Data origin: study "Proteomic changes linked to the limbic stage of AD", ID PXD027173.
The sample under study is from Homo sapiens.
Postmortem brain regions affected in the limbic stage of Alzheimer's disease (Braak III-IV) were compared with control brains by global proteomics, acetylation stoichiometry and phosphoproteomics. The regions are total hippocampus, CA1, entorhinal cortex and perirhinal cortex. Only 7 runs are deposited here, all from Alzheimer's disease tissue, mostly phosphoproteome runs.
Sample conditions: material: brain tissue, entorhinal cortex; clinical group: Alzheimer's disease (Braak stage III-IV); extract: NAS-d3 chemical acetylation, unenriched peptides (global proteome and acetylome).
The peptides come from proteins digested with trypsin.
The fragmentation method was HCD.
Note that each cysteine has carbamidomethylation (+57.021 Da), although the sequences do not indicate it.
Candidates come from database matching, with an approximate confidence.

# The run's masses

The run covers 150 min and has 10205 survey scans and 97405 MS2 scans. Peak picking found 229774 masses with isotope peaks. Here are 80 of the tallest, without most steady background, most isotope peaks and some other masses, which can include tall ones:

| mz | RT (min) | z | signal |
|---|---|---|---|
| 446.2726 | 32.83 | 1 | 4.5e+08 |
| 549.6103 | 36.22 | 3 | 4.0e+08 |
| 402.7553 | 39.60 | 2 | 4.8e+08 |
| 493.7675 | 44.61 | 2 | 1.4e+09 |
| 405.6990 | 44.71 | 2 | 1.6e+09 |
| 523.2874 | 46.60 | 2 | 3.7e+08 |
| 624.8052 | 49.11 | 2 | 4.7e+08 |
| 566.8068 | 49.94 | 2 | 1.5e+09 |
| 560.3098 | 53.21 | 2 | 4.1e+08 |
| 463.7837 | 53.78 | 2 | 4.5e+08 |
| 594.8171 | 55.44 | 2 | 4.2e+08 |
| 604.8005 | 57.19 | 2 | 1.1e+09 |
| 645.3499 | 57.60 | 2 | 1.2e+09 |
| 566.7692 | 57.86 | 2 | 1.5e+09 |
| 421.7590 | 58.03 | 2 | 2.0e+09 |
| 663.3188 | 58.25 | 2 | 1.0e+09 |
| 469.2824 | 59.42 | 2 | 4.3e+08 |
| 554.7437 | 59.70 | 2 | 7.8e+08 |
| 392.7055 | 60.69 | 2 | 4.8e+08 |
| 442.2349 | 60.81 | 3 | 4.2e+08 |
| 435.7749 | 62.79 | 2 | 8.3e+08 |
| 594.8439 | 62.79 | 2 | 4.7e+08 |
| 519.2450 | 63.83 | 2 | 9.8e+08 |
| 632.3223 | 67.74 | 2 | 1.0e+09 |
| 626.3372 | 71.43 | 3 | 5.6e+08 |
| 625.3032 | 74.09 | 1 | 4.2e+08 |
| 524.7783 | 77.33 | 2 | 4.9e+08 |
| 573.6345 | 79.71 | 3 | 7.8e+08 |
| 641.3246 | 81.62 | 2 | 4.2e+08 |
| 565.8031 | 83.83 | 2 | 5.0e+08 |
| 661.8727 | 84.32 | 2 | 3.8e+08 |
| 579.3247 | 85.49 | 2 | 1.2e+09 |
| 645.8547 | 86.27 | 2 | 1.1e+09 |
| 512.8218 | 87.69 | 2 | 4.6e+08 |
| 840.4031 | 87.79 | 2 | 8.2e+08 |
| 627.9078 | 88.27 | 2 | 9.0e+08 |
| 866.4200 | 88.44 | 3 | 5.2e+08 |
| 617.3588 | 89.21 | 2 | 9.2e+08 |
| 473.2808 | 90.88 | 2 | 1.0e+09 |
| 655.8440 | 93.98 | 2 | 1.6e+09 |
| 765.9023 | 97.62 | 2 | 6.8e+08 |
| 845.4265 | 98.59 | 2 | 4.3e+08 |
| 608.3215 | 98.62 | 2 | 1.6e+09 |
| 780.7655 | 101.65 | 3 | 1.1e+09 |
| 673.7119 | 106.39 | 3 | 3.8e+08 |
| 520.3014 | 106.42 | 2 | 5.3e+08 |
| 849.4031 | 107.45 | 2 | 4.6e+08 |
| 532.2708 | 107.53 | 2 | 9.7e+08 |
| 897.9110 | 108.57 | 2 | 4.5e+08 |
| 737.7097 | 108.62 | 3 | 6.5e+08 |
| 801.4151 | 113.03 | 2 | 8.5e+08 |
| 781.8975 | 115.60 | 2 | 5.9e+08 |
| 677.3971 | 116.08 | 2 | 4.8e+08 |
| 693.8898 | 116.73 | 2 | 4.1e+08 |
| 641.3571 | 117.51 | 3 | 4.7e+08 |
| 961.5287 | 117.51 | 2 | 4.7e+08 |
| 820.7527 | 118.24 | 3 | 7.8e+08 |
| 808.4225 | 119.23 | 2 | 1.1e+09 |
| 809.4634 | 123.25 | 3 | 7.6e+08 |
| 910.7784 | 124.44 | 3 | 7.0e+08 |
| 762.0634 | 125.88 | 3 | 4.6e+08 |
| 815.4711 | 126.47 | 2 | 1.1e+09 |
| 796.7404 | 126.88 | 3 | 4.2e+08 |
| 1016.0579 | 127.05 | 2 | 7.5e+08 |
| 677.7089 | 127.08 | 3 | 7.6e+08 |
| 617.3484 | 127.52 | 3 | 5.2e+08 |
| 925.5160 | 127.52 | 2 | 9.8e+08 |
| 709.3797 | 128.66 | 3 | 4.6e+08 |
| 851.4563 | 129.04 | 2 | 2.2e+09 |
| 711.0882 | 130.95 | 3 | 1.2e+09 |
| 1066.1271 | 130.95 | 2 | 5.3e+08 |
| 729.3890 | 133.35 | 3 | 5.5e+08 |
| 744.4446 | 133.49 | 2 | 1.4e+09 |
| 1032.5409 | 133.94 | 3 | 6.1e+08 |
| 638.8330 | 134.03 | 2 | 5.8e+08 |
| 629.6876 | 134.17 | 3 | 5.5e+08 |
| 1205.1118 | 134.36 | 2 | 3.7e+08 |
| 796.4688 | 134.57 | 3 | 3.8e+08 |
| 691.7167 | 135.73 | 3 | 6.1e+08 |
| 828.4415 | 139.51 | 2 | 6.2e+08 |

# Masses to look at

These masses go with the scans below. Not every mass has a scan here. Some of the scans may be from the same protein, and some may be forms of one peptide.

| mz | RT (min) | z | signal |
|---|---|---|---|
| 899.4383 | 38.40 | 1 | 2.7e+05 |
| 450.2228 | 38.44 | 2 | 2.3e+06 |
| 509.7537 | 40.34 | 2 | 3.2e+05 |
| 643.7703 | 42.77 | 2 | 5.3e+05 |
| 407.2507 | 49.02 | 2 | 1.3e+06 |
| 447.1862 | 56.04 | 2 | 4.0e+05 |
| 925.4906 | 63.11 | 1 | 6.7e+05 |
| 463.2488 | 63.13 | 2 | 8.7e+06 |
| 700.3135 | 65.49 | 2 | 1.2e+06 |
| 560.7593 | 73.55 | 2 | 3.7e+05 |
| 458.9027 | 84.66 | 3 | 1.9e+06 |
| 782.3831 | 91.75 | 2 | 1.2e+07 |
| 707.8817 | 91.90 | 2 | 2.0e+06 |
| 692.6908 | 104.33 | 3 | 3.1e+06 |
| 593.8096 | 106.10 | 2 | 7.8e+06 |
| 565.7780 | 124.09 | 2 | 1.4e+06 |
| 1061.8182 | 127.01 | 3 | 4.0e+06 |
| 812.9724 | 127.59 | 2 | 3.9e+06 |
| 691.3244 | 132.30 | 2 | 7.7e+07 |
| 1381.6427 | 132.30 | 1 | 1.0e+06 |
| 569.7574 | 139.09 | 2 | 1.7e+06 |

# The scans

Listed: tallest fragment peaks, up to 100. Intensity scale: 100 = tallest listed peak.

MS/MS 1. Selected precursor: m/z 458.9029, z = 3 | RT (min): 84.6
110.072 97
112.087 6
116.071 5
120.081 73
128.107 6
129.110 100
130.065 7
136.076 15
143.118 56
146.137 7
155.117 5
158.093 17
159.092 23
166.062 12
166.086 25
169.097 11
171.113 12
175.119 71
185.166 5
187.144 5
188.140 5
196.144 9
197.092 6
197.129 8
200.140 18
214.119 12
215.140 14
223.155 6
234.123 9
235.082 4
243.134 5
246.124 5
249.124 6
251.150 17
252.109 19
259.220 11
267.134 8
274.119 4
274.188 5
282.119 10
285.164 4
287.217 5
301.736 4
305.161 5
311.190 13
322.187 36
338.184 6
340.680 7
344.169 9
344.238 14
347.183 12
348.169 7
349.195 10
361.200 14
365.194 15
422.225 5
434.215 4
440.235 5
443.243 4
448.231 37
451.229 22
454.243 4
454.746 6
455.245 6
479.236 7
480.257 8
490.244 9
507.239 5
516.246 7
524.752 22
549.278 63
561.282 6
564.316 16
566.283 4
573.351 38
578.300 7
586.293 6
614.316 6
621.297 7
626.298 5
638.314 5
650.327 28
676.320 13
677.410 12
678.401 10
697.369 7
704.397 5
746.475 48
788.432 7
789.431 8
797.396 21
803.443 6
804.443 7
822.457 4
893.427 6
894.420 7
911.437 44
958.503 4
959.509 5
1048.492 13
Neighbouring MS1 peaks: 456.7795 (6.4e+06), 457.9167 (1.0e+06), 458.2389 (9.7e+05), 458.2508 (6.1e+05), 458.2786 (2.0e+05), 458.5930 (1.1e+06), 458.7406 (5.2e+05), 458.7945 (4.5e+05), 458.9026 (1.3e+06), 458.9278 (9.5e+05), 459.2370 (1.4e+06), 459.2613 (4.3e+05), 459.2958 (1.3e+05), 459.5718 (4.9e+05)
Leading candidate: VNIHNFTTSWR [near certain, 99%]
Source protein: Spectrin beta chain, non-erythrocytic 1 (SPTBN1, Q01082)
Peak assignments:
- 110.072: imm. H
- 112.087: imm. R-NH3
- 120.081: imm. F
- 158.093: y1-NH3
- 159.092: imm. W
- 175.119: y1
- 197.092: b2-NH3
- 214.119: b2
- 344.169: y2-NH3
- 361.200: y2
- 365.194: NIH internal
- 448.231: y3
- 479.236: NIHN internal
- 524.752: y8++
- 549.278: y4
- 561.282: b5-NH3
- 578.300: b5
- 638.314: y10++
- 650.327: y5
- 797.396: y6
- 893.427: y7-H2O
- 894.420: y7-NH3
- 911.437: y7
- 1048.492: y8

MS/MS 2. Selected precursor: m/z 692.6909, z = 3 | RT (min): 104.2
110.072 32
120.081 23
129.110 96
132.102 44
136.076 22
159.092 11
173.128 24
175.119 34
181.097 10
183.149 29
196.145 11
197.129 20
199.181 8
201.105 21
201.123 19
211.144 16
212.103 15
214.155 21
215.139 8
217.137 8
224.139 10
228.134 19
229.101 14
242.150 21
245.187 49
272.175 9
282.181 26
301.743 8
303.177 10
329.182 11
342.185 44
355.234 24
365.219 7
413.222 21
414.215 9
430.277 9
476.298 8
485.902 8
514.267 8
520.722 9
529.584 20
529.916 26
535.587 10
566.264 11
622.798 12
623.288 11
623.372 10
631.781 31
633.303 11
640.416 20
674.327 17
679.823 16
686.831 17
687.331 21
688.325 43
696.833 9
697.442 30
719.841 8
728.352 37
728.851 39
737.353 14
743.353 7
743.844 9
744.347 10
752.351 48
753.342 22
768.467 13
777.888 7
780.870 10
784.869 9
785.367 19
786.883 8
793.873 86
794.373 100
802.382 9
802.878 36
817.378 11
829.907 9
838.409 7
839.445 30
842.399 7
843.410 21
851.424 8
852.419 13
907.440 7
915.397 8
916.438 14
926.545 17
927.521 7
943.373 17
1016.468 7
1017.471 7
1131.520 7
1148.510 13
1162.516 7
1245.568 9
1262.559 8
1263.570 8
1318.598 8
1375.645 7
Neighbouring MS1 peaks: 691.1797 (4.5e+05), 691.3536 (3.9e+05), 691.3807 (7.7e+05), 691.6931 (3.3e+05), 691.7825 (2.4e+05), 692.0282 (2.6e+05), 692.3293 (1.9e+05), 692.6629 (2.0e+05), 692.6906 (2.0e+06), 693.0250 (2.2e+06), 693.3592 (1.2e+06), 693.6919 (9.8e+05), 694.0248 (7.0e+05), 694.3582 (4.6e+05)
Leading candidate: MPLATSTDHGHNLQTVQLL [near certain, 99%]
Source protein: Spectrin beta chain, non-erythrocytic 1 (SPTBN1, Q01082)
Peak assignments:
- 110.072: imm. H
- 132.102: y1
- 201.105: a2
- 229.101: b2
- 245.187: y2
- 282.181: PLA internal
- 329.182: QTV internal
- 342.185: b3
- 355.234: y3-H2O
- 413.222: b4
- 514.267: b5
- 631.781: b12++
- 688.325: b13++
- 743.353: b14-H2O++
- 743.844: b14-NH3++
- 744.347: b14-NH3++ M+1
- 752.351: b14++
- 793.873: b15-H2O++
- 794.373: b15-NH3++
- 802.878: b15++
- 817.378: b8
- 843.410: b16-H2O++
- 852.419: b16++
- 907.440: b17-H2O++
- 916.438: b17++
- 1148.510: b11
- 1262.559: b12
- 1263.570: b12 M+1
- 1375.645: b13

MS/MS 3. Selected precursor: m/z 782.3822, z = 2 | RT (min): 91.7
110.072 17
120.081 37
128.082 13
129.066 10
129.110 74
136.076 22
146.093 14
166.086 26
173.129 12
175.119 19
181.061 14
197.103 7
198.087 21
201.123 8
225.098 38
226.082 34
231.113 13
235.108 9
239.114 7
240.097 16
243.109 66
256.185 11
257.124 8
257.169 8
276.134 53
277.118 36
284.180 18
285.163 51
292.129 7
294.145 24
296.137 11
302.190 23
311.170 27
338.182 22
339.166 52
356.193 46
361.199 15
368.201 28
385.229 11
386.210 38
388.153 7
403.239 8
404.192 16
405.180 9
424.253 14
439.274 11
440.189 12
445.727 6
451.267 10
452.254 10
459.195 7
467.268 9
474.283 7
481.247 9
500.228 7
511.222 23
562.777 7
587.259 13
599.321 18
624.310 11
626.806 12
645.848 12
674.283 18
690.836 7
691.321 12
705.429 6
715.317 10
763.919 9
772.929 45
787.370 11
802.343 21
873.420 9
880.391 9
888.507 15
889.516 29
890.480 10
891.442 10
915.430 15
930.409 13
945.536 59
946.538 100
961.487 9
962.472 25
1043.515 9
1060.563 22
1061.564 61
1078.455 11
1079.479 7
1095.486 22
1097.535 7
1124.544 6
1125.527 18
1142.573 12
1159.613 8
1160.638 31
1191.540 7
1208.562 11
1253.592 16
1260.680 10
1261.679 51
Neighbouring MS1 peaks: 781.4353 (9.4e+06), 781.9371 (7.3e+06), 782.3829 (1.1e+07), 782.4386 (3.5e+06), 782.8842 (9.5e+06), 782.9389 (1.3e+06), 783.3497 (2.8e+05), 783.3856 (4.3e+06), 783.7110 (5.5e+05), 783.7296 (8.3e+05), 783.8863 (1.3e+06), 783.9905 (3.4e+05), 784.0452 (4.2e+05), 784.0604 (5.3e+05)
Leading candidate: QNLLSQSHAYQQF [near certain, 99%]
Source protein: Spectrin beta chain, non-erythrocytic 1 (SPTBN1, Q01082)
Peak assignments:
- 110.072: imm. H
- 120.081: imm. F
- 136.076: imm. Y
- 166.086: y1
- 225.098: b2-H2O
- 226.082: b2-NH3
- 243.109: b2
- 276.134: y2-H2O
- 277.118: y2-NH3
- 294.145: y2
- 296.137: SHA internal
- 338.182: b3-H2O
- 339.166: b3-NH3
- 356.193: b3
- 404.192: y3-H2O
- 405.180: y3-NH3
- 440.189: SQSH internal
- 445.727: b8-H2O++
- 451.267: b4-H2O
- 452.254: b4-NH3
- 459.195: SHAY internal
- 481.247: b9-H2O++
- 500.228: HAYQ internal
- 562.777: b10-H2O++
- 626.806: b11-H2O++
- 690.836: b12-H2O++
- 880.391: y7
- 961.487: b9-H2O
- 962.472: b9-NH3
- 1078.455: y9-NH3
- 1095.486: y9
- 1124.544: b10-H2O
- 1125.527: b10-NH3
- 1191.540: y10-NH3
- 1208.562: y10
- 1253.592: b11-NH3

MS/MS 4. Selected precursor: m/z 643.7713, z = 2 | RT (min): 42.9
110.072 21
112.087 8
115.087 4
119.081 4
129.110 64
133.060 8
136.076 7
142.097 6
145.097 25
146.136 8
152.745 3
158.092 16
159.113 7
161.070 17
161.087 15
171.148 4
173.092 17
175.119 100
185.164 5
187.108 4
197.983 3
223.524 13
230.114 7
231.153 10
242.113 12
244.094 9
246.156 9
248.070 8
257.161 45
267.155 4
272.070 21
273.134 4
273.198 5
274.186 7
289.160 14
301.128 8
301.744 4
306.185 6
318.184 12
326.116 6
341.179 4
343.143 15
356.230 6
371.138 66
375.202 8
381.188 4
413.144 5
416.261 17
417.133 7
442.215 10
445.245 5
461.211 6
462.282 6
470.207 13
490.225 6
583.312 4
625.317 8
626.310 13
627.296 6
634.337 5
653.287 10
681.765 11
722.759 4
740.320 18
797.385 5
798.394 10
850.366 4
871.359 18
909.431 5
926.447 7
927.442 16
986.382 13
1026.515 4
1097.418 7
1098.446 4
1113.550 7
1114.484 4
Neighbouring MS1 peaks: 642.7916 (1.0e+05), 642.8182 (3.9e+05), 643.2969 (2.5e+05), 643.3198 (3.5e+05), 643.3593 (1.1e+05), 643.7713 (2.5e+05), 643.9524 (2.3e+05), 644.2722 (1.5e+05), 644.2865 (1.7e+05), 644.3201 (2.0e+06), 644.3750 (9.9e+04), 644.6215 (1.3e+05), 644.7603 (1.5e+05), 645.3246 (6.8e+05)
Leading candidate: TAQDMSYDEAR [near certain, 99%]
Source protein: Spectrin beta chain, non-erythrocytic 1 (SPTBN1, Q01082)
Peak assignments:
- 112.087: imm. R-NH3
- 136.076: imm. Y
- 145.097: a2
- 158.092: y1-NH3
- 173.092: b2
- 175.119: y1
- 246.156: y2
- 375.202: y3
- 490.225: y4
- 653.287: y5
- 740.320: y6
- 871.359: y7
- 986.382: y8
- 1097.418: y9-NH3

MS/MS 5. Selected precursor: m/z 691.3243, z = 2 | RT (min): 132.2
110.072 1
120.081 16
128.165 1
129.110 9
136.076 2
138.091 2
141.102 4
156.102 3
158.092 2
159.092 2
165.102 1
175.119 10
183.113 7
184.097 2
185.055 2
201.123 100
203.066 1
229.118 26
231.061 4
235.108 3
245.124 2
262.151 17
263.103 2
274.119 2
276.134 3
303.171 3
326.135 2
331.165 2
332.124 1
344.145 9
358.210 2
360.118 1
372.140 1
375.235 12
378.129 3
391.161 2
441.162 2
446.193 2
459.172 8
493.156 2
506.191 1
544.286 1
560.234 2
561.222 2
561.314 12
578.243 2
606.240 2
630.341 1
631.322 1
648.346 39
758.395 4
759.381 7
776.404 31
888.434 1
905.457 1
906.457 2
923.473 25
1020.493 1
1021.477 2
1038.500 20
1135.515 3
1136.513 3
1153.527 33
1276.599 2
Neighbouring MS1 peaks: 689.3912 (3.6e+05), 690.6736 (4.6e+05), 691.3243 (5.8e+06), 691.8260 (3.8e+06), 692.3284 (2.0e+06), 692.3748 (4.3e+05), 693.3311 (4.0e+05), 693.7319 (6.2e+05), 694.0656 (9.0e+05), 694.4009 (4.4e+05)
Leading candidate: DLDDFQSWLSR [near certain, 99%]
Source protein: Spectrin beta chain, non-erythrocytic 1 (SPTBN1, Q01082)
Peak assignments:
- 120.081: imm. F
- 158.092: y1-NH3
- 159.092: imm. W
- 175.119: y1
- 201.123: a2
- 203.066: DD-CO internal
- 229.118: b2
- 231.061: DD internal
- 235.108: DF-CO internal
- 245.124: y2-NH3
- 262.151: y2
- 263.103: DF internal
- 274.119: SW internal
- 276.134: FQ internal
- 326.135: b3-H2O
- 344.145: b3
- 358.210: y3-NH3
- 375.235: y3
- 378.129: DDF internal
- 391.161: DFQ internal
- 441.162: b4-H2O
- 459.172: b4
- 506.191: DDFQ internal
- 544.286: y4-NH3
- 561.314: y4
- 578.243: a5
- 606.240: b5
- 630.341: y5-H2O
- 631.322: y5-NH3
- 648.346: y5
- 758.395: y6-H2O
- 759.381: y6-NH3
- 776.404: y6
- 905.457: y7-H2O
- 923.473: y7
- 1020.493: y8-H2O
- 1021.477: y8-NH3
- 1038.500: y8
- 1135.515: y9-H2O
- 1136.513: y9-H2O M+1
- 1153.527: y9

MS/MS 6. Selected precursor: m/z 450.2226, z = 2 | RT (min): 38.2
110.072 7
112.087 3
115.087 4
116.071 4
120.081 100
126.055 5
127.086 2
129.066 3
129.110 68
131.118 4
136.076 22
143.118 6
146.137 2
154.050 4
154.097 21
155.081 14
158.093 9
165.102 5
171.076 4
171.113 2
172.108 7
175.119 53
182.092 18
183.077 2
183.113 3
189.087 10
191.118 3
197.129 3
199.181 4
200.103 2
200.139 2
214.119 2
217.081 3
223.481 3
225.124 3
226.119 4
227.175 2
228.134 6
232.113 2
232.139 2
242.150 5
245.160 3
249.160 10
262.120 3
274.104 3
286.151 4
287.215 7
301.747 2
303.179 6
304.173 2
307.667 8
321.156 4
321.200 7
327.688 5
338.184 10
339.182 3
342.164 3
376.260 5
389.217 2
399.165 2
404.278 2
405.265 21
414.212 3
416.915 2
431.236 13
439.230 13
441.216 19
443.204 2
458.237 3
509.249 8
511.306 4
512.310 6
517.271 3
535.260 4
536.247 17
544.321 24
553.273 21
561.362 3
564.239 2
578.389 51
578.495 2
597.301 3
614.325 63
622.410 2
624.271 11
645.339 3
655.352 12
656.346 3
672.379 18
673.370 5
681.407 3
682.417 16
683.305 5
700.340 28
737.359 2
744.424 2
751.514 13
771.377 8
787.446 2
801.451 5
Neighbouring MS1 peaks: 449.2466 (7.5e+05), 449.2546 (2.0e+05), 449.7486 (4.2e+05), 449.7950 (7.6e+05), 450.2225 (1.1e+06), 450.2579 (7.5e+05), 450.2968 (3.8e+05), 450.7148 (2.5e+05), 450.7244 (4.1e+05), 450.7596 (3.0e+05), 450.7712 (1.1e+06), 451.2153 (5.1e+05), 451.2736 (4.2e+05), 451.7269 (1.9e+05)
Leading candidate: QAFNTYR [near certain, 99%]
Source protein: Spectrin beta chain, non-erythrocytic 1 (SPTBN1, Q01082)
Peak assignments:
- 112.087: imm. R-NH3
- 120.081: imm. F
- 136.076: imm. Y
- 158.093: y1-NH3
- 172.108: a2
- 175.119: y1
- 182.092: b2-H2O
- 183.077: b2-NH3
- 200.103: b2
- 321.156: y2-NH3
- 338.184: y2
- 342.164: y5-NH3++
- 439.230: y3
- 441.216: p-H2O++
- 443.204: b4-H2O
- 535.260: y4-H2O
- 536.247: y4-NH3
- 553.273: y4
- 700.340: y5
- 771.377: y6

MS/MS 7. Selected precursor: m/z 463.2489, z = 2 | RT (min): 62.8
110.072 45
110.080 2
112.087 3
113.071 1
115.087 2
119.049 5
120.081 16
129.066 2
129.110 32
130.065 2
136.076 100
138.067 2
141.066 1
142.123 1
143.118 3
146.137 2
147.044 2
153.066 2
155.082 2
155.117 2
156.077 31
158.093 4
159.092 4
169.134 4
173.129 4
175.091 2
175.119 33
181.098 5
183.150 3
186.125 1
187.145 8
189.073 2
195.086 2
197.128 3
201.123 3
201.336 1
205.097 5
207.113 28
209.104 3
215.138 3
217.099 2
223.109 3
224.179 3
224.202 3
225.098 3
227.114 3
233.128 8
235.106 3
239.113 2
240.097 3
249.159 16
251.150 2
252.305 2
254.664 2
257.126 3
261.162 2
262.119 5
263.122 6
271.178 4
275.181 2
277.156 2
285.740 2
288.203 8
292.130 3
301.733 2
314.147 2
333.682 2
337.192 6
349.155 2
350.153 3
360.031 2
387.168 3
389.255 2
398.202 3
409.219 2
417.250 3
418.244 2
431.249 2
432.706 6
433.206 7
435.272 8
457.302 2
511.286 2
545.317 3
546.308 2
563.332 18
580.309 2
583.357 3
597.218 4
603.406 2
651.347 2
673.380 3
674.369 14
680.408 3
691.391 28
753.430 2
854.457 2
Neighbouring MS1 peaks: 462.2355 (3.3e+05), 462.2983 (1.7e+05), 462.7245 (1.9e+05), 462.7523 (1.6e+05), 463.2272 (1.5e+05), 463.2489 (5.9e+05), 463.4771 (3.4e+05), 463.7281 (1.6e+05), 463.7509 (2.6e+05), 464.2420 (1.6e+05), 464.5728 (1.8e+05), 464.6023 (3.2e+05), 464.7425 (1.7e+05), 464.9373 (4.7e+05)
Leading candidate: AYQQFLR [near certain, 99%]
Source protein: Spectrin beta chain, non-erythrocytic 1 (SPTBN1, Q01082)
Peak assignments:
- 112.087: imm. R-NH3
- 120.081: imm. F
- 136.076: imm. Y
- 158.093: y1-NH3
- 175.119: y1
- 207.113: a2
- 217.099: b2-H2O
- 235.106: b2
- 257.126: QQ internal
- 261.162: FL internal
- 271.178: y2-NH3
- 288.203: y2
- 292.130: YQ internal
- 418.244: y3-NH3
- 435.272: y3
- 545.317: y4-H2O
- 546.308: y4-NH3
- 563.332: y4
- 674.369: y5-NH3
- 691.391: y5
- 854.457: y6

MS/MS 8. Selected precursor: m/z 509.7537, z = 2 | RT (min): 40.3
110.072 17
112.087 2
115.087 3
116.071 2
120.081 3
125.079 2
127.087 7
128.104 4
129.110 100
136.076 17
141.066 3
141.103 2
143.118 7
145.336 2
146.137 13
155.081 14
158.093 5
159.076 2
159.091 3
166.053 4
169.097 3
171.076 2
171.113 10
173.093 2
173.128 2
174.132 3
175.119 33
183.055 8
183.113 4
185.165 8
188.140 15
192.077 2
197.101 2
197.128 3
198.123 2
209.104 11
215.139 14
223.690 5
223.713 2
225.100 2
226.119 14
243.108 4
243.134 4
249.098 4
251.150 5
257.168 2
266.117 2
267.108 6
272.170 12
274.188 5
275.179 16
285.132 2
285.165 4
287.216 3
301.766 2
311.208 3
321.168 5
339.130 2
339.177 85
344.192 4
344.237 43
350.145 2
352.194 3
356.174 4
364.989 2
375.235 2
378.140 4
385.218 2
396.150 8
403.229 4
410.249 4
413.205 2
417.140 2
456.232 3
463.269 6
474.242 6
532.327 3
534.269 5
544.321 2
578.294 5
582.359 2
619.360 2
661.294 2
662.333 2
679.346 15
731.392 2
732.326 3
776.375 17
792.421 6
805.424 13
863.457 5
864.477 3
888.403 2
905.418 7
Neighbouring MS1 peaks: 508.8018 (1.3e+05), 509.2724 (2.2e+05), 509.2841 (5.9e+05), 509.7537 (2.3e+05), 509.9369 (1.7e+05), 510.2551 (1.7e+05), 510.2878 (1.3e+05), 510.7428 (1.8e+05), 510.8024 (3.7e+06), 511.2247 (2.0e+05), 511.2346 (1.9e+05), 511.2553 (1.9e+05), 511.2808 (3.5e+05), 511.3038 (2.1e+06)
Leading candidate: LENQMEVR [very likely, 90%]
Source protein: Spectrin beta chain, non-erythrocytic 1 (SPTBN1, Q01082)
Peak assignments:
- 112.087: imm. R-NH3
- 158.093: y1-NH3
- 175.119: y1
- 215.139: a2
- 243.134: b2
- 274.188: y2
- 385.218: y3-H2O
- 403.229: y3
- 534.269: y4
- 662.333: y5
- 776.375: y6
- 905.418: y7

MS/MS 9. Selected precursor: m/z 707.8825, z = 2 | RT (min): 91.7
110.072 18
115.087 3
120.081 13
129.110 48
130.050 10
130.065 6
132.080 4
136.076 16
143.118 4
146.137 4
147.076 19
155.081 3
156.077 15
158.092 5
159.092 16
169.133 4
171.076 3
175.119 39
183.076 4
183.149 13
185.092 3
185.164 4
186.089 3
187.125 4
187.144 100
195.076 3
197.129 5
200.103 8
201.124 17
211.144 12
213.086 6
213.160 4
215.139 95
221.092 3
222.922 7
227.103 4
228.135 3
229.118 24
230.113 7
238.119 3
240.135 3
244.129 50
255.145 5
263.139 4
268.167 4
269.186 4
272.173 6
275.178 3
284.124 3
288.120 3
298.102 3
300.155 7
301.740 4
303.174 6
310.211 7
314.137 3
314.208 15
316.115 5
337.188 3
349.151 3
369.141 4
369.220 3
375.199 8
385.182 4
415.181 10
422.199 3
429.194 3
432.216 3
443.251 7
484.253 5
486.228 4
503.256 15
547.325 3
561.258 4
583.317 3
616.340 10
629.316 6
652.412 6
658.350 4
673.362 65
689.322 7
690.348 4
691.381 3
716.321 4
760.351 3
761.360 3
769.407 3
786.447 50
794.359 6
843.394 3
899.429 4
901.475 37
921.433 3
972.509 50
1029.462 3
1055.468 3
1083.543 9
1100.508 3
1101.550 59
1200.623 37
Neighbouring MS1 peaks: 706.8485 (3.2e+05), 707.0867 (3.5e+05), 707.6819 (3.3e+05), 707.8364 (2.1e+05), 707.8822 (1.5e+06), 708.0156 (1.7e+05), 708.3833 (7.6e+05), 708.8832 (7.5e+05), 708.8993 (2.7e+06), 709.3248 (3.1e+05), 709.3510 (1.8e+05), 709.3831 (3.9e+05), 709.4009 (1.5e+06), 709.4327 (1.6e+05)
Leading candidate: TLVEADIGIQAER [near certain, 99%]
Source protein: Spectrin beta chain, non-erythrocytic 1 (SPTBN1, Q01082)
Peak assignments:
- 158.092: y1-NH3
- 175.119: y1
- 185.164: LV-CO internal
- 187.144: a2
- 197.129: b2-H2O
- 200.103: QA internal
- 201.124: VE-CO internal
- 213.160: LV internal
- 215.139: b2
- 229.118: VE internal
- 298.102: EAD-H2O internal
- 300.155: VEA internal
- 314.208: b3
- 316.115: EAD internal
- 337.188: y6++
- 375.199: y3
- 415.181: VEAD internal
- 443.251: b4
- 486.228: y4-NH3
- 503.256: y4
- 616.340: y5
- 629.316: b6
- 673.362: y6
- 786.447: y7
- 901.475: y8
- 972.509: y9
- 1083.543: y10-H2O
- 1101.550: y10
- 1200.623: y11

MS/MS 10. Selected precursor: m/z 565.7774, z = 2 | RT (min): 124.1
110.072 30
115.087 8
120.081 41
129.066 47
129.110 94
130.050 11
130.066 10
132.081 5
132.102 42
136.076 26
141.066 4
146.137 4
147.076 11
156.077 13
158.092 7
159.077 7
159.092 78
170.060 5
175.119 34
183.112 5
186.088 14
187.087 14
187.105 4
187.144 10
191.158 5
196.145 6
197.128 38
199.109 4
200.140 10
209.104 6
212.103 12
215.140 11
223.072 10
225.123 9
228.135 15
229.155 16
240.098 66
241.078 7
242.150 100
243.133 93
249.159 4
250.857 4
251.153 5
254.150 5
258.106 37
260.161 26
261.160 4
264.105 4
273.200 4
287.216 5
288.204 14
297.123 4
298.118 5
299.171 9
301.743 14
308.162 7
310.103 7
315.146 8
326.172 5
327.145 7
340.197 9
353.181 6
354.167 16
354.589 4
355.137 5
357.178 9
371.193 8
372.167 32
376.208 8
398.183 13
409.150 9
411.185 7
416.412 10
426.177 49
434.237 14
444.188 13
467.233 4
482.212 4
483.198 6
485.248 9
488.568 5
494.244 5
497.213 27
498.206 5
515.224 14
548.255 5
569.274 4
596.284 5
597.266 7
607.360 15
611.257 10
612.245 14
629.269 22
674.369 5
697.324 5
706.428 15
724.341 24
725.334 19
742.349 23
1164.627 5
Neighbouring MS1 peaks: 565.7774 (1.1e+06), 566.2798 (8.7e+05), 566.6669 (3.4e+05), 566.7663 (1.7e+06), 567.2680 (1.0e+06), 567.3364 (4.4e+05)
Leading candidate: EQWANLEQL [near certain, 99%]
Source protein: Spectrin beta chain, non-erythrocytic 1 (SPTBN1, Q01082)
Peak assignments:
- 132.102: y1
- 159.092: imm. W
- 240.098: b2-H2O
- 241.078: b2-NH3
- 242.150: y2-H2O
- 243.133: y2-NH3
- 258.106: b2
- 260.161: y2
- 299.171: ANL internal
- 357.178: NLE internal
- 371.193: y3-H2O
- 372.167: WAN internal
- 426.177: b3-H2O
- 444.188: b3
- 485.248: WANL internal
- 497.213: b4-H2O
- 515.224: b4
- 611.257: b5-H2O
- 612.245: b5-NH3
- 629.269: b5
- 724.341: b6-H2O
- 742.349: b6

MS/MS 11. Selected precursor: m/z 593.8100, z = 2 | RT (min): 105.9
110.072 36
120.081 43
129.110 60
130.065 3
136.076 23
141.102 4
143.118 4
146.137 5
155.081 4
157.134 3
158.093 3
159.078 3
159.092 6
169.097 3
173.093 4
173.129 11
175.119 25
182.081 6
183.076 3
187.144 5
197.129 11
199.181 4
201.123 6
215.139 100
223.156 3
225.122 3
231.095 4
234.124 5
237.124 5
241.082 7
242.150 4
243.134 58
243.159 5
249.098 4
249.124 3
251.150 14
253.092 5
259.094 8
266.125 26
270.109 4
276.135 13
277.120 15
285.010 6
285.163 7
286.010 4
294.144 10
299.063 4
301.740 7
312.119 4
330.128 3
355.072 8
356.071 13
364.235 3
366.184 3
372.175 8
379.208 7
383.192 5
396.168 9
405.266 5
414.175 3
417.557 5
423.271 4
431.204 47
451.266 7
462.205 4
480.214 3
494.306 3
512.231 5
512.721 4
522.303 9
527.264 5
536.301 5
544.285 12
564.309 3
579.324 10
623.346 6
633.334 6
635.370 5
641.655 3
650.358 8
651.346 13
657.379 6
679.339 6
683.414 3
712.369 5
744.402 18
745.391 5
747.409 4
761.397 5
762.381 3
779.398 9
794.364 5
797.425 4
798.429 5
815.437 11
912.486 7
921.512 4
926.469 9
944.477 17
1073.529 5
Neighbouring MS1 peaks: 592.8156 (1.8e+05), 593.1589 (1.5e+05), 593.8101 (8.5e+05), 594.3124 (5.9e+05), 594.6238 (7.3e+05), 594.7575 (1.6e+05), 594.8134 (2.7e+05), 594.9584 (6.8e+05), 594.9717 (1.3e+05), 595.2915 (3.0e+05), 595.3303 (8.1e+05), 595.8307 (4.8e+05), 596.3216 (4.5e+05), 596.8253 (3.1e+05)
Leading candidate: LEEASLLHQF [near certain, 99%]
Source protein: Spectrin beta chain, non-erythrocytic 1 (SPTBN1, Q01082)
Peak assignments:
- 110.072: imm. H
- 120.081: imm. F
- 159.078: AS internal
- 173.129: SL-CO internal
- 201.123: SL internal
- 215.139: a2
- 223.156: LH-CO internal
- 225.122: b2-H2O
- 231.095: EE-CO internal
- 241.082: EE-H2O internal
- 243.134: b2
- 251.150: LH internal
- 259.094: EE internal
- 266.125: HQ internal
- 276.135: y2-H2O
- 277.120: y2-NH3
- 294.144: y2
- 312.119: EEA-H2O internal
- 330.128: EEA internal
- 364.235: LLH internal
- 372.175: b3
- 379.208: LHQ internal
- 414.175: y3-NH3
- 431.204: y3
- 451.266: SLLH internal
- 512.231: b5-H2O
- 527.264: y4-NH3
- 544.285: y4
- 657.379: y5
- 744.402: y6
- 797.425: y7-H2O
- 815.437: y7
- 926.469: y8-H2O
- 944.477: y8
- 1073.529: y9

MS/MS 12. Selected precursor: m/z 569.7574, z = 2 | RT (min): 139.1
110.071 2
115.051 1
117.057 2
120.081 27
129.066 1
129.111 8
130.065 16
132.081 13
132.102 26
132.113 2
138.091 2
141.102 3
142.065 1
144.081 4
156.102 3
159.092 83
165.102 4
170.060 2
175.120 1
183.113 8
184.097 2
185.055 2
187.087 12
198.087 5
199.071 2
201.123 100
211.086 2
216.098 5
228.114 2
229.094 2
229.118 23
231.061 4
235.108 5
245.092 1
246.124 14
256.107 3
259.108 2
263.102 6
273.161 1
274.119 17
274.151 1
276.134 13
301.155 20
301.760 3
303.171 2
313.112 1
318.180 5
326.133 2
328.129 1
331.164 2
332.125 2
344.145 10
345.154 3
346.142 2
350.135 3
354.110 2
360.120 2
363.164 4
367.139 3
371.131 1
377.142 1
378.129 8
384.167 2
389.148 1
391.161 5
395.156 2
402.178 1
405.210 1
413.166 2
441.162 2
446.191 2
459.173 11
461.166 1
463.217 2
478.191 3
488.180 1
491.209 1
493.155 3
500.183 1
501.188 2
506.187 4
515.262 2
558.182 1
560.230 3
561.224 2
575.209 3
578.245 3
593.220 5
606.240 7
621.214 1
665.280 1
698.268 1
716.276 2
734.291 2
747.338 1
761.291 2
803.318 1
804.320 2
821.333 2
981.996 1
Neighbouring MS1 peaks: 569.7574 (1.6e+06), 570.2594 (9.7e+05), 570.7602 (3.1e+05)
Compared with scan 5, the neutral mass is about 243.13 Da lighter. The peaks in common include that scan's b2, b3, b4 and b5. Shifted by that mass: that scan's y3 to 132.102 (y1 here), y4 to 318.180 (y2 here), y5 to 405.210 (y3 here).
Leading candidate: DLDDFQSWL [near certain, 99%]
Source protein: Spectrin beta chain, non-erythrocytic 1 (SPTBN1, Q01082)
Peak assignments:
- 120.081: imm. F
- 132.102: y1
- 159.092: imm. W
- 198.087: QS-H2O internal
- 201.123: a2
- 216.098: QS internal
- 229.118: b2
- 231.061: DD internal
- 235.108: DF-CO internal
- 246.124: SW-CO internal
- 256.107: SW-H2O internal
- 263.102: DF internal
- 274.119: SW internal
- 276.134: FQ internal
- 318.180: y2
- 326.133: b3-H2O
- 344.145: b3
- 345.154: FQS-H2O internal
- 363.164: FQS internal
- 378.129: DDF internal
- 384.167: QSW-H2O internal
- 391.161: DFQ internal
- 402.178: QSW internal
- 405.210: y3
- 441.162: b4-H2O
- 459.173: b4
- 478.191: DFQS internal
- 506.187: DDFQ internal
- 515.262: y4-H2O
- 578.245: a5
- 606.240: b5
- 734.291: b6
- 803.318: b7-H2O
- 821.333: b7

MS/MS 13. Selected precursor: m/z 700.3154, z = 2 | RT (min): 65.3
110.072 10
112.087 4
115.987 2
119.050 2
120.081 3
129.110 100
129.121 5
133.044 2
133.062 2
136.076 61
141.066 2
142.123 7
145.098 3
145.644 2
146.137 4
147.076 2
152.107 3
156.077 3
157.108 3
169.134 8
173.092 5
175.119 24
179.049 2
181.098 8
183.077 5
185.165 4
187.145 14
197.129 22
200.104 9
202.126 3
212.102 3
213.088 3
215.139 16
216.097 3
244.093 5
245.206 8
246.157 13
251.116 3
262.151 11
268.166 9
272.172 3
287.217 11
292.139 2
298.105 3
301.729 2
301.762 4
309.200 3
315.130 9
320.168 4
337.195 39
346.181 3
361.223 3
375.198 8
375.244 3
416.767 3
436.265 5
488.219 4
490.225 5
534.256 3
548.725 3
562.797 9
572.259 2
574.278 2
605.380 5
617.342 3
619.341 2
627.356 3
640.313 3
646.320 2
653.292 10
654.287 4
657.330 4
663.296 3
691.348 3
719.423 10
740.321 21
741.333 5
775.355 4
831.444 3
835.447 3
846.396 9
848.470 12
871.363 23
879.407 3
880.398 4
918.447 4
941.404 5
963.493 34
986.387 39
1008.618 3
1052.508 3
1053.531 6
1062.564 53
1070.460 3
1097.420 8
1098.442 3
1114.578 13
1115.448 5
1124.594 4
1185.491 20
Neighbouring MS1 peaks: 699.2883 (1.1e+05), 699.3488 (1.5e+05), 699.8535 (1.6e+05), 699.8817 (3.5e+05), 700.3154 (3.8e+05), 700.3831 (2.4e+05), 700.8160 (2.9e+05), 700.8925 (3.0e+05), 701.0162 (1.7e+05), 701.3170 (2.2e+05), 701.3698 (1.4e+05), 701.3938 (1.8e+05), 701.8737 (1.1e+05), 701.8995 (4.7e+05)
Relative to scan 4, this peptide measures about 113.09 Da heavier. The peaks in common include that scan's y1, y2, y3, y4, y5, y6, y7 and y8.
Leading candidate: LTAQDMSYDEAR [near certain, 99%]
Source protein: Spectrin beta chain, non-erythrocytic 1 (SPTBN1, Q01082)
Peak assignments:
- 112.087: imm. R-NH3
- 136.076: imm. Y
- 157.108: y1-H2O
- 175.119: y1
- 187.145: a2
- 197.129: b2-H2O
- 215.139: b2
- 246.157: y2
- 268.166: b3-H2O
- 315.130: AQD internal
- 375.198: y3
- 490.225: y4
- 548.725: y9-H2O++
- 653.292: y5
- 740.321: y6
- 871.363: y7
- 986.387: y8
- 1097.420: y9-NH3
- 1185.491: y10

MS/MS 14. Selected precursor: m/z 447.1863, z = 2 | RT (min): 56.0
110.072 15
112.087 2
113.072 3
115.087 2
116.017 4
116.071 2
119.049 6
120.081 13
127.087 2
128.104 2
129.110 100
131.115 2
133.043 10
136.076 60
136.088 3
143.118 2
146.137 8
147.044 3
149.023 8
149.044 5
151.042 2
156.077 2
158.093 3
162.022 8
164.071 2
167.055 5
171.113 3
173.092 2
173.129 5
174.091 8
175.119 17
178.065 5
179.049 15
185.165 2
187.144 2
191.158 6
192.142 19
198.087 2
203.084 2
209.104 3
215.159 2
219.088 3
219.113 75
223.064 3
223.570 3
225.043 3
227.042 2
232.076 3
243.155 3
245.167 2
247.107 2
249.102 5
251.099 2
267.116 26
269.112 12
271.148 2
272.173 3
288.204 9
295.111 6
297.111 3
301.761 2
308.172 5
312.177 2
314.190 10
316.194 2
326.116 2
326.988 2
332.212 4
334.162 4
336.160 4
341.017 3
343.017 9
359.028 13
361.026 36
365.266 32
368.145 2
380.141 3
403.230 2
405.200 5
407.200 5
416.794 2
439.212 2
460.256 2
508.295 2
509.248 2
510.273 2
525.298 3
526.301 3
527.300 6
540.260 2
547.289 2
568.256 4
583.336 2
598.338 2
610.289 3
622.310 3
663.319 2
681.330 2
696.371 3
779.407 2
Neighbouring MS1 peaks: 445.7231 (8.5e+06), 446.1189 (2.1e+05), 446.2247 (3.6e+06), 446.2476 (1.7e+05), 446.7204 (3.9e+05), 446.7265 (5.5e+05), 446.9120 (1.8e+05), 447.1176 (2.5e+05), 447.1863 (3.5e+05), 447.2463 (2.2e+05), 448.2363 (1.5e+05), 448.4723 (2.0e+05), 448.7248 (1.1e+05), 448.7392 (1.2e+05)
Leading candidate: VAHMEFC [toss-up, 55%]
Source protein: Spectrin beta chain, non-erythrocytic 1 (SPTBN1, Q01082), if the peptide is right
Peak assignments:
- 110.072: imm. H
- 120.081: imm. F
- 133.043: imm. C(cam)
- 143.118: a2
- 171.113: b2
- 179.049: y1
- 308.172: b3
- 326.116: y2
- 439.212: b4
- 540.260: a5
- 568.256: b5

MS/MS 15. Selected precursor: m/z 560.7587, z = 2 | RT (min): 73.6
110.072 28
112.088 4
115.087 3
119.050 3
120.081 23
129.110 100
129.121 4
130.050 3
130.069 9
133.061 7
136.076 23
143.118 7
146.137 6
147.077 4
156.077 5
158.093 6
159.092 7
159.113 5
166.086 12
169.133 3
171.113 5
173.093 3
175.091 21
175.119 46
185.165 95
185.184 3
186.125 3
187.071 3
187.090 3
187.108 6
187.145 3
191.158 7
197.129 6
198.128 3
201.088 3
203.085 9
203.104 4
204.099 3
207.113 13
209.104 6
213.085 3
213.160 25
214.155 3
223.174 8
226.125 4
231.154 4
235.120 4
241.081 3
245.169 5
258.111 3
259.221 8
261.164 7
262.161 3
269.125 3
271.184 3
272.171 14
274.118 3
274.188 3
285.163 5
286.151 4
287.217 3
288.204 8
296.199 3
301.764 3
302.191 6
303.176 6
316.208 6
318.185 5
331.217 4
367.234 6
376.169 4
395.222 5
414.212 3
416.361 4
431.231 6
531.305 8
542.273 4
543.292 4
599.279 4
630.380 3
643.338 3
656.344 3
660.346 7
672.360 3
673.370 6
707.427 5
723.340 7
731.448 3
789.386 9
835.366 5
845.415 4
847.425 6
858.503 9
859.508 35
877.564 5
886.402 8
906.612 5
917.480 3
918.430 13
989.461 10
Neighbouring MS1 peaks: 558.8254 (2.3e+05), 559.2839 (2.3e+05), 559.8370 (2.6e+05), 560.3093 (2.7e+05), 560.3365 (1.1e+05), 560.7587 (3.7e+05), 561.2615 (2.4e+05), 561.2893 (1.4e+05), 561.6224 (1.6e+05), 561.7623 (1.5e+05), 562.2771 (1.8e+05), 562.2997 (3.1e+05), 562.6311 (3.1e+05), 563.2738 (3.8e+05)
Leading candidate: MAEEEGWIR [near certain, 99%]
Source protein: Spectrin beta chain, non-erythrocytic 1 (SPTBN1, Q01082)
Peak assignments:
- 112.088: imm. R-NH3
- 158.093: y1-NH3
- 159.092: imm. W
- 175.091: a2
- 175.119: y1
- 203.085: b2
- 288.204: y2
- 531.305: y4
- 660.346: y5
- 789.386: y6
- 918.430: y7
- 989.461: y8

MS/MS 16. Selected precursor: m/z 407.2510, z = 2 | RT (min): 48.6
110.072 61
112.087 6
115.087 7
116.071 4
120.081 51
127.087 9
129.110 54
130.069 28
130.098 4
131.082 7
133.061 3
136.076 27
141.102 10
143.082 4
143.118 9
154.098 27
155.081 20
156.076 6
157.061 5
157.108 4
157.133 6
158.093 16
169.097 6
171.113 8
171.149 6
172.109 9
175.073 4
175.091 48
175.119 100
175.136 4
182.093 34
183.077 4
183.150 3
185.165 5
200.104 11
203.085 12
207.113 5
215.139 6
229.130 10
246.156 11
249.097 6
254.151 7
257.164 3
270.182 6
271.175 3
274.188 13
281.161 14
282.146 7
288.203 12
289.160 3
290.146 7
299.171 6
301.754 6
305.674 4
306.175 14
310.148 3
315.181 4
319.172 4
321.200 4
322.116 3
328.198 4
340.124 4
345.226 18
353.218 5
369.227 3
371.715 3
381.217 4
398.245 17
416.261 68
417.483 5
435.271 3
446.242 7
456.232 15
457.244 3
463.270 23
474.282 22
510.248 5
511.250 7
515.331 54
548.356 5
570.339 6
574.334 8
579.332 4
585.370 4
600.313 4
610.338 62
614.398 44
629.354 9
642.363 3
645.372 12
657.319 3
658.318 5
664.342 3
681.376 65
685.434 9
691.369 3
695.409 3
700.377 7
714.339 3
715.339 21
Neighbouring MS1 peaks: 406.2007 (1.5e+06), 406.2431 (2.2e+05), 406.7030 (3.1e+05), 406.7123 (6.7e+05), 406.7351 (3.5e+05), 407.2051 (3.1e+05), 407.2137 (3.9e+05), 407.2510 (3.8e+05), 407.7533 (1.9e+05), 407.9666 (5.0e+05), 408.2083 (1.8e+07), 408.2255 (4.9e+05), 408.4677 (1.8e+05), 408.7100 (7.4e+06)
Leading candidate: QAVVAVAR [near certain, 99%]
Source protein: Spectrin beta chain, non-erythrocytic 1 (SPTBN1, Q01082)
Peak assignments:
- 112.087: imm. R-NH3
- 157.108: y1-H2O
- 158.093: y1-NH3
- 172.109: a2
- 175.119: y1
- 182.093: b2-H2O
- 183.077: b2-NH3
- 200.104: b2
- 229.130: y2-NH3
- 246.156: y2
- 270.182: AVV internal
- 271.175: a3
- 281.161: b3-H2O
- 282.146: b3-NH3
- 299.171: b3
- 328.198: y3-NH3
- 345.226: y3
- 381.217: b4-NH3
- 416.261: y4
- 515.331: y5
- 614.398: y6
- 685.434: y7

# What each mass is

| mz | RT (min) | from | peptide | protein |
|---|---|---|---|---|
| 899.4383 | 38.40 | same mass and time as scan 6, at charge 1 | QAFNTYR | SPTBN1 |
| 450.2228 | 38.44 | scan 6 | QAFNTYR | SPTBN1 |
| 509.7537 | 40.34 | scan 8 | LENQMEVR | SPTBN1 |
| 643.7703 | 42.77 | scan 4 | TAQDMSYDEAR | SPTBN1 |
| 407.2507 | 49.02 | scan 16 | QAVVAVAR | SPTBN1 |
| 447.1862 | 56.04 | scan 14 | VAHMEFC (uncertain) | SPTBN1, if the peptide is right |
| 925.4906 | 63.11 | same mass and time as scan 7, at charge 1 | AYQQFLR | SPTBN1 |
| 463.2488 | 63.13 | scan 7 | AYQQFLR | SPTBN1 |
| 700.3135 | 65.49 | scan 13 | LTAQDMSYDEAR | SPTBN1 |
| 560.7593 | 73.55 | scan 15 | MAEEEGWIR | SPTBN1 |
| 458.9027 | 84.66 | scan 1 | VNIHNFTTSWR | SPTBN1 |
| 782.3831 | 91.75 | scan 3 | QNLLSQSHAYQQF | SPTBN1 |
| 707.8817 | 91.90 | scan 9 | TLVEADIGIQAER | SPTBN1 |
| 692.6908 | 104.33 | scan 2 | MPLATSTDHGHNLQTVQLL | SPTBN1 |
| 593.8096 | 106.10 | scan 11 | LEEASLLHQF | SPTBN1 |
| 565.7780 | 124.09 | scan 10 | EQWANLEQL | SPTBN1 |
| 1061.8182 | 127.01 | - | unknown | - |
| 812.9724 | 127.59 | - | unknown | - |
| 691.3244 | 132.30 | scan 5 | DLDDFQSWLSR | SPTBN1 |
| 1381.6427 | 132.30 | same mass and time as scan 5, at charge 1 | DLDDFQSWLSR | SPTBN1 |
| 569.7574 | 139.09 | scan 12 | DLDDFQSWL | SPTBN1 |

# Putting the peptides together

- Scans 1, 2, 3, 4, 5, 6, 7, 8, 9, 10, 11, 12, 13, 15 and 16: 15 peptides of Spectrin beta chain, non-erythrocytic 1 (SPTBN1, Q01082). These scans cover residues 193-203, 342-348, 479-486, 571-583, 647-655, 724-732, 740-749, 1070-1080, 1162-1176, 1296-1307, 1425-1432 and 1505-1523 of its 2364 residues. Scan 14 may belong here too.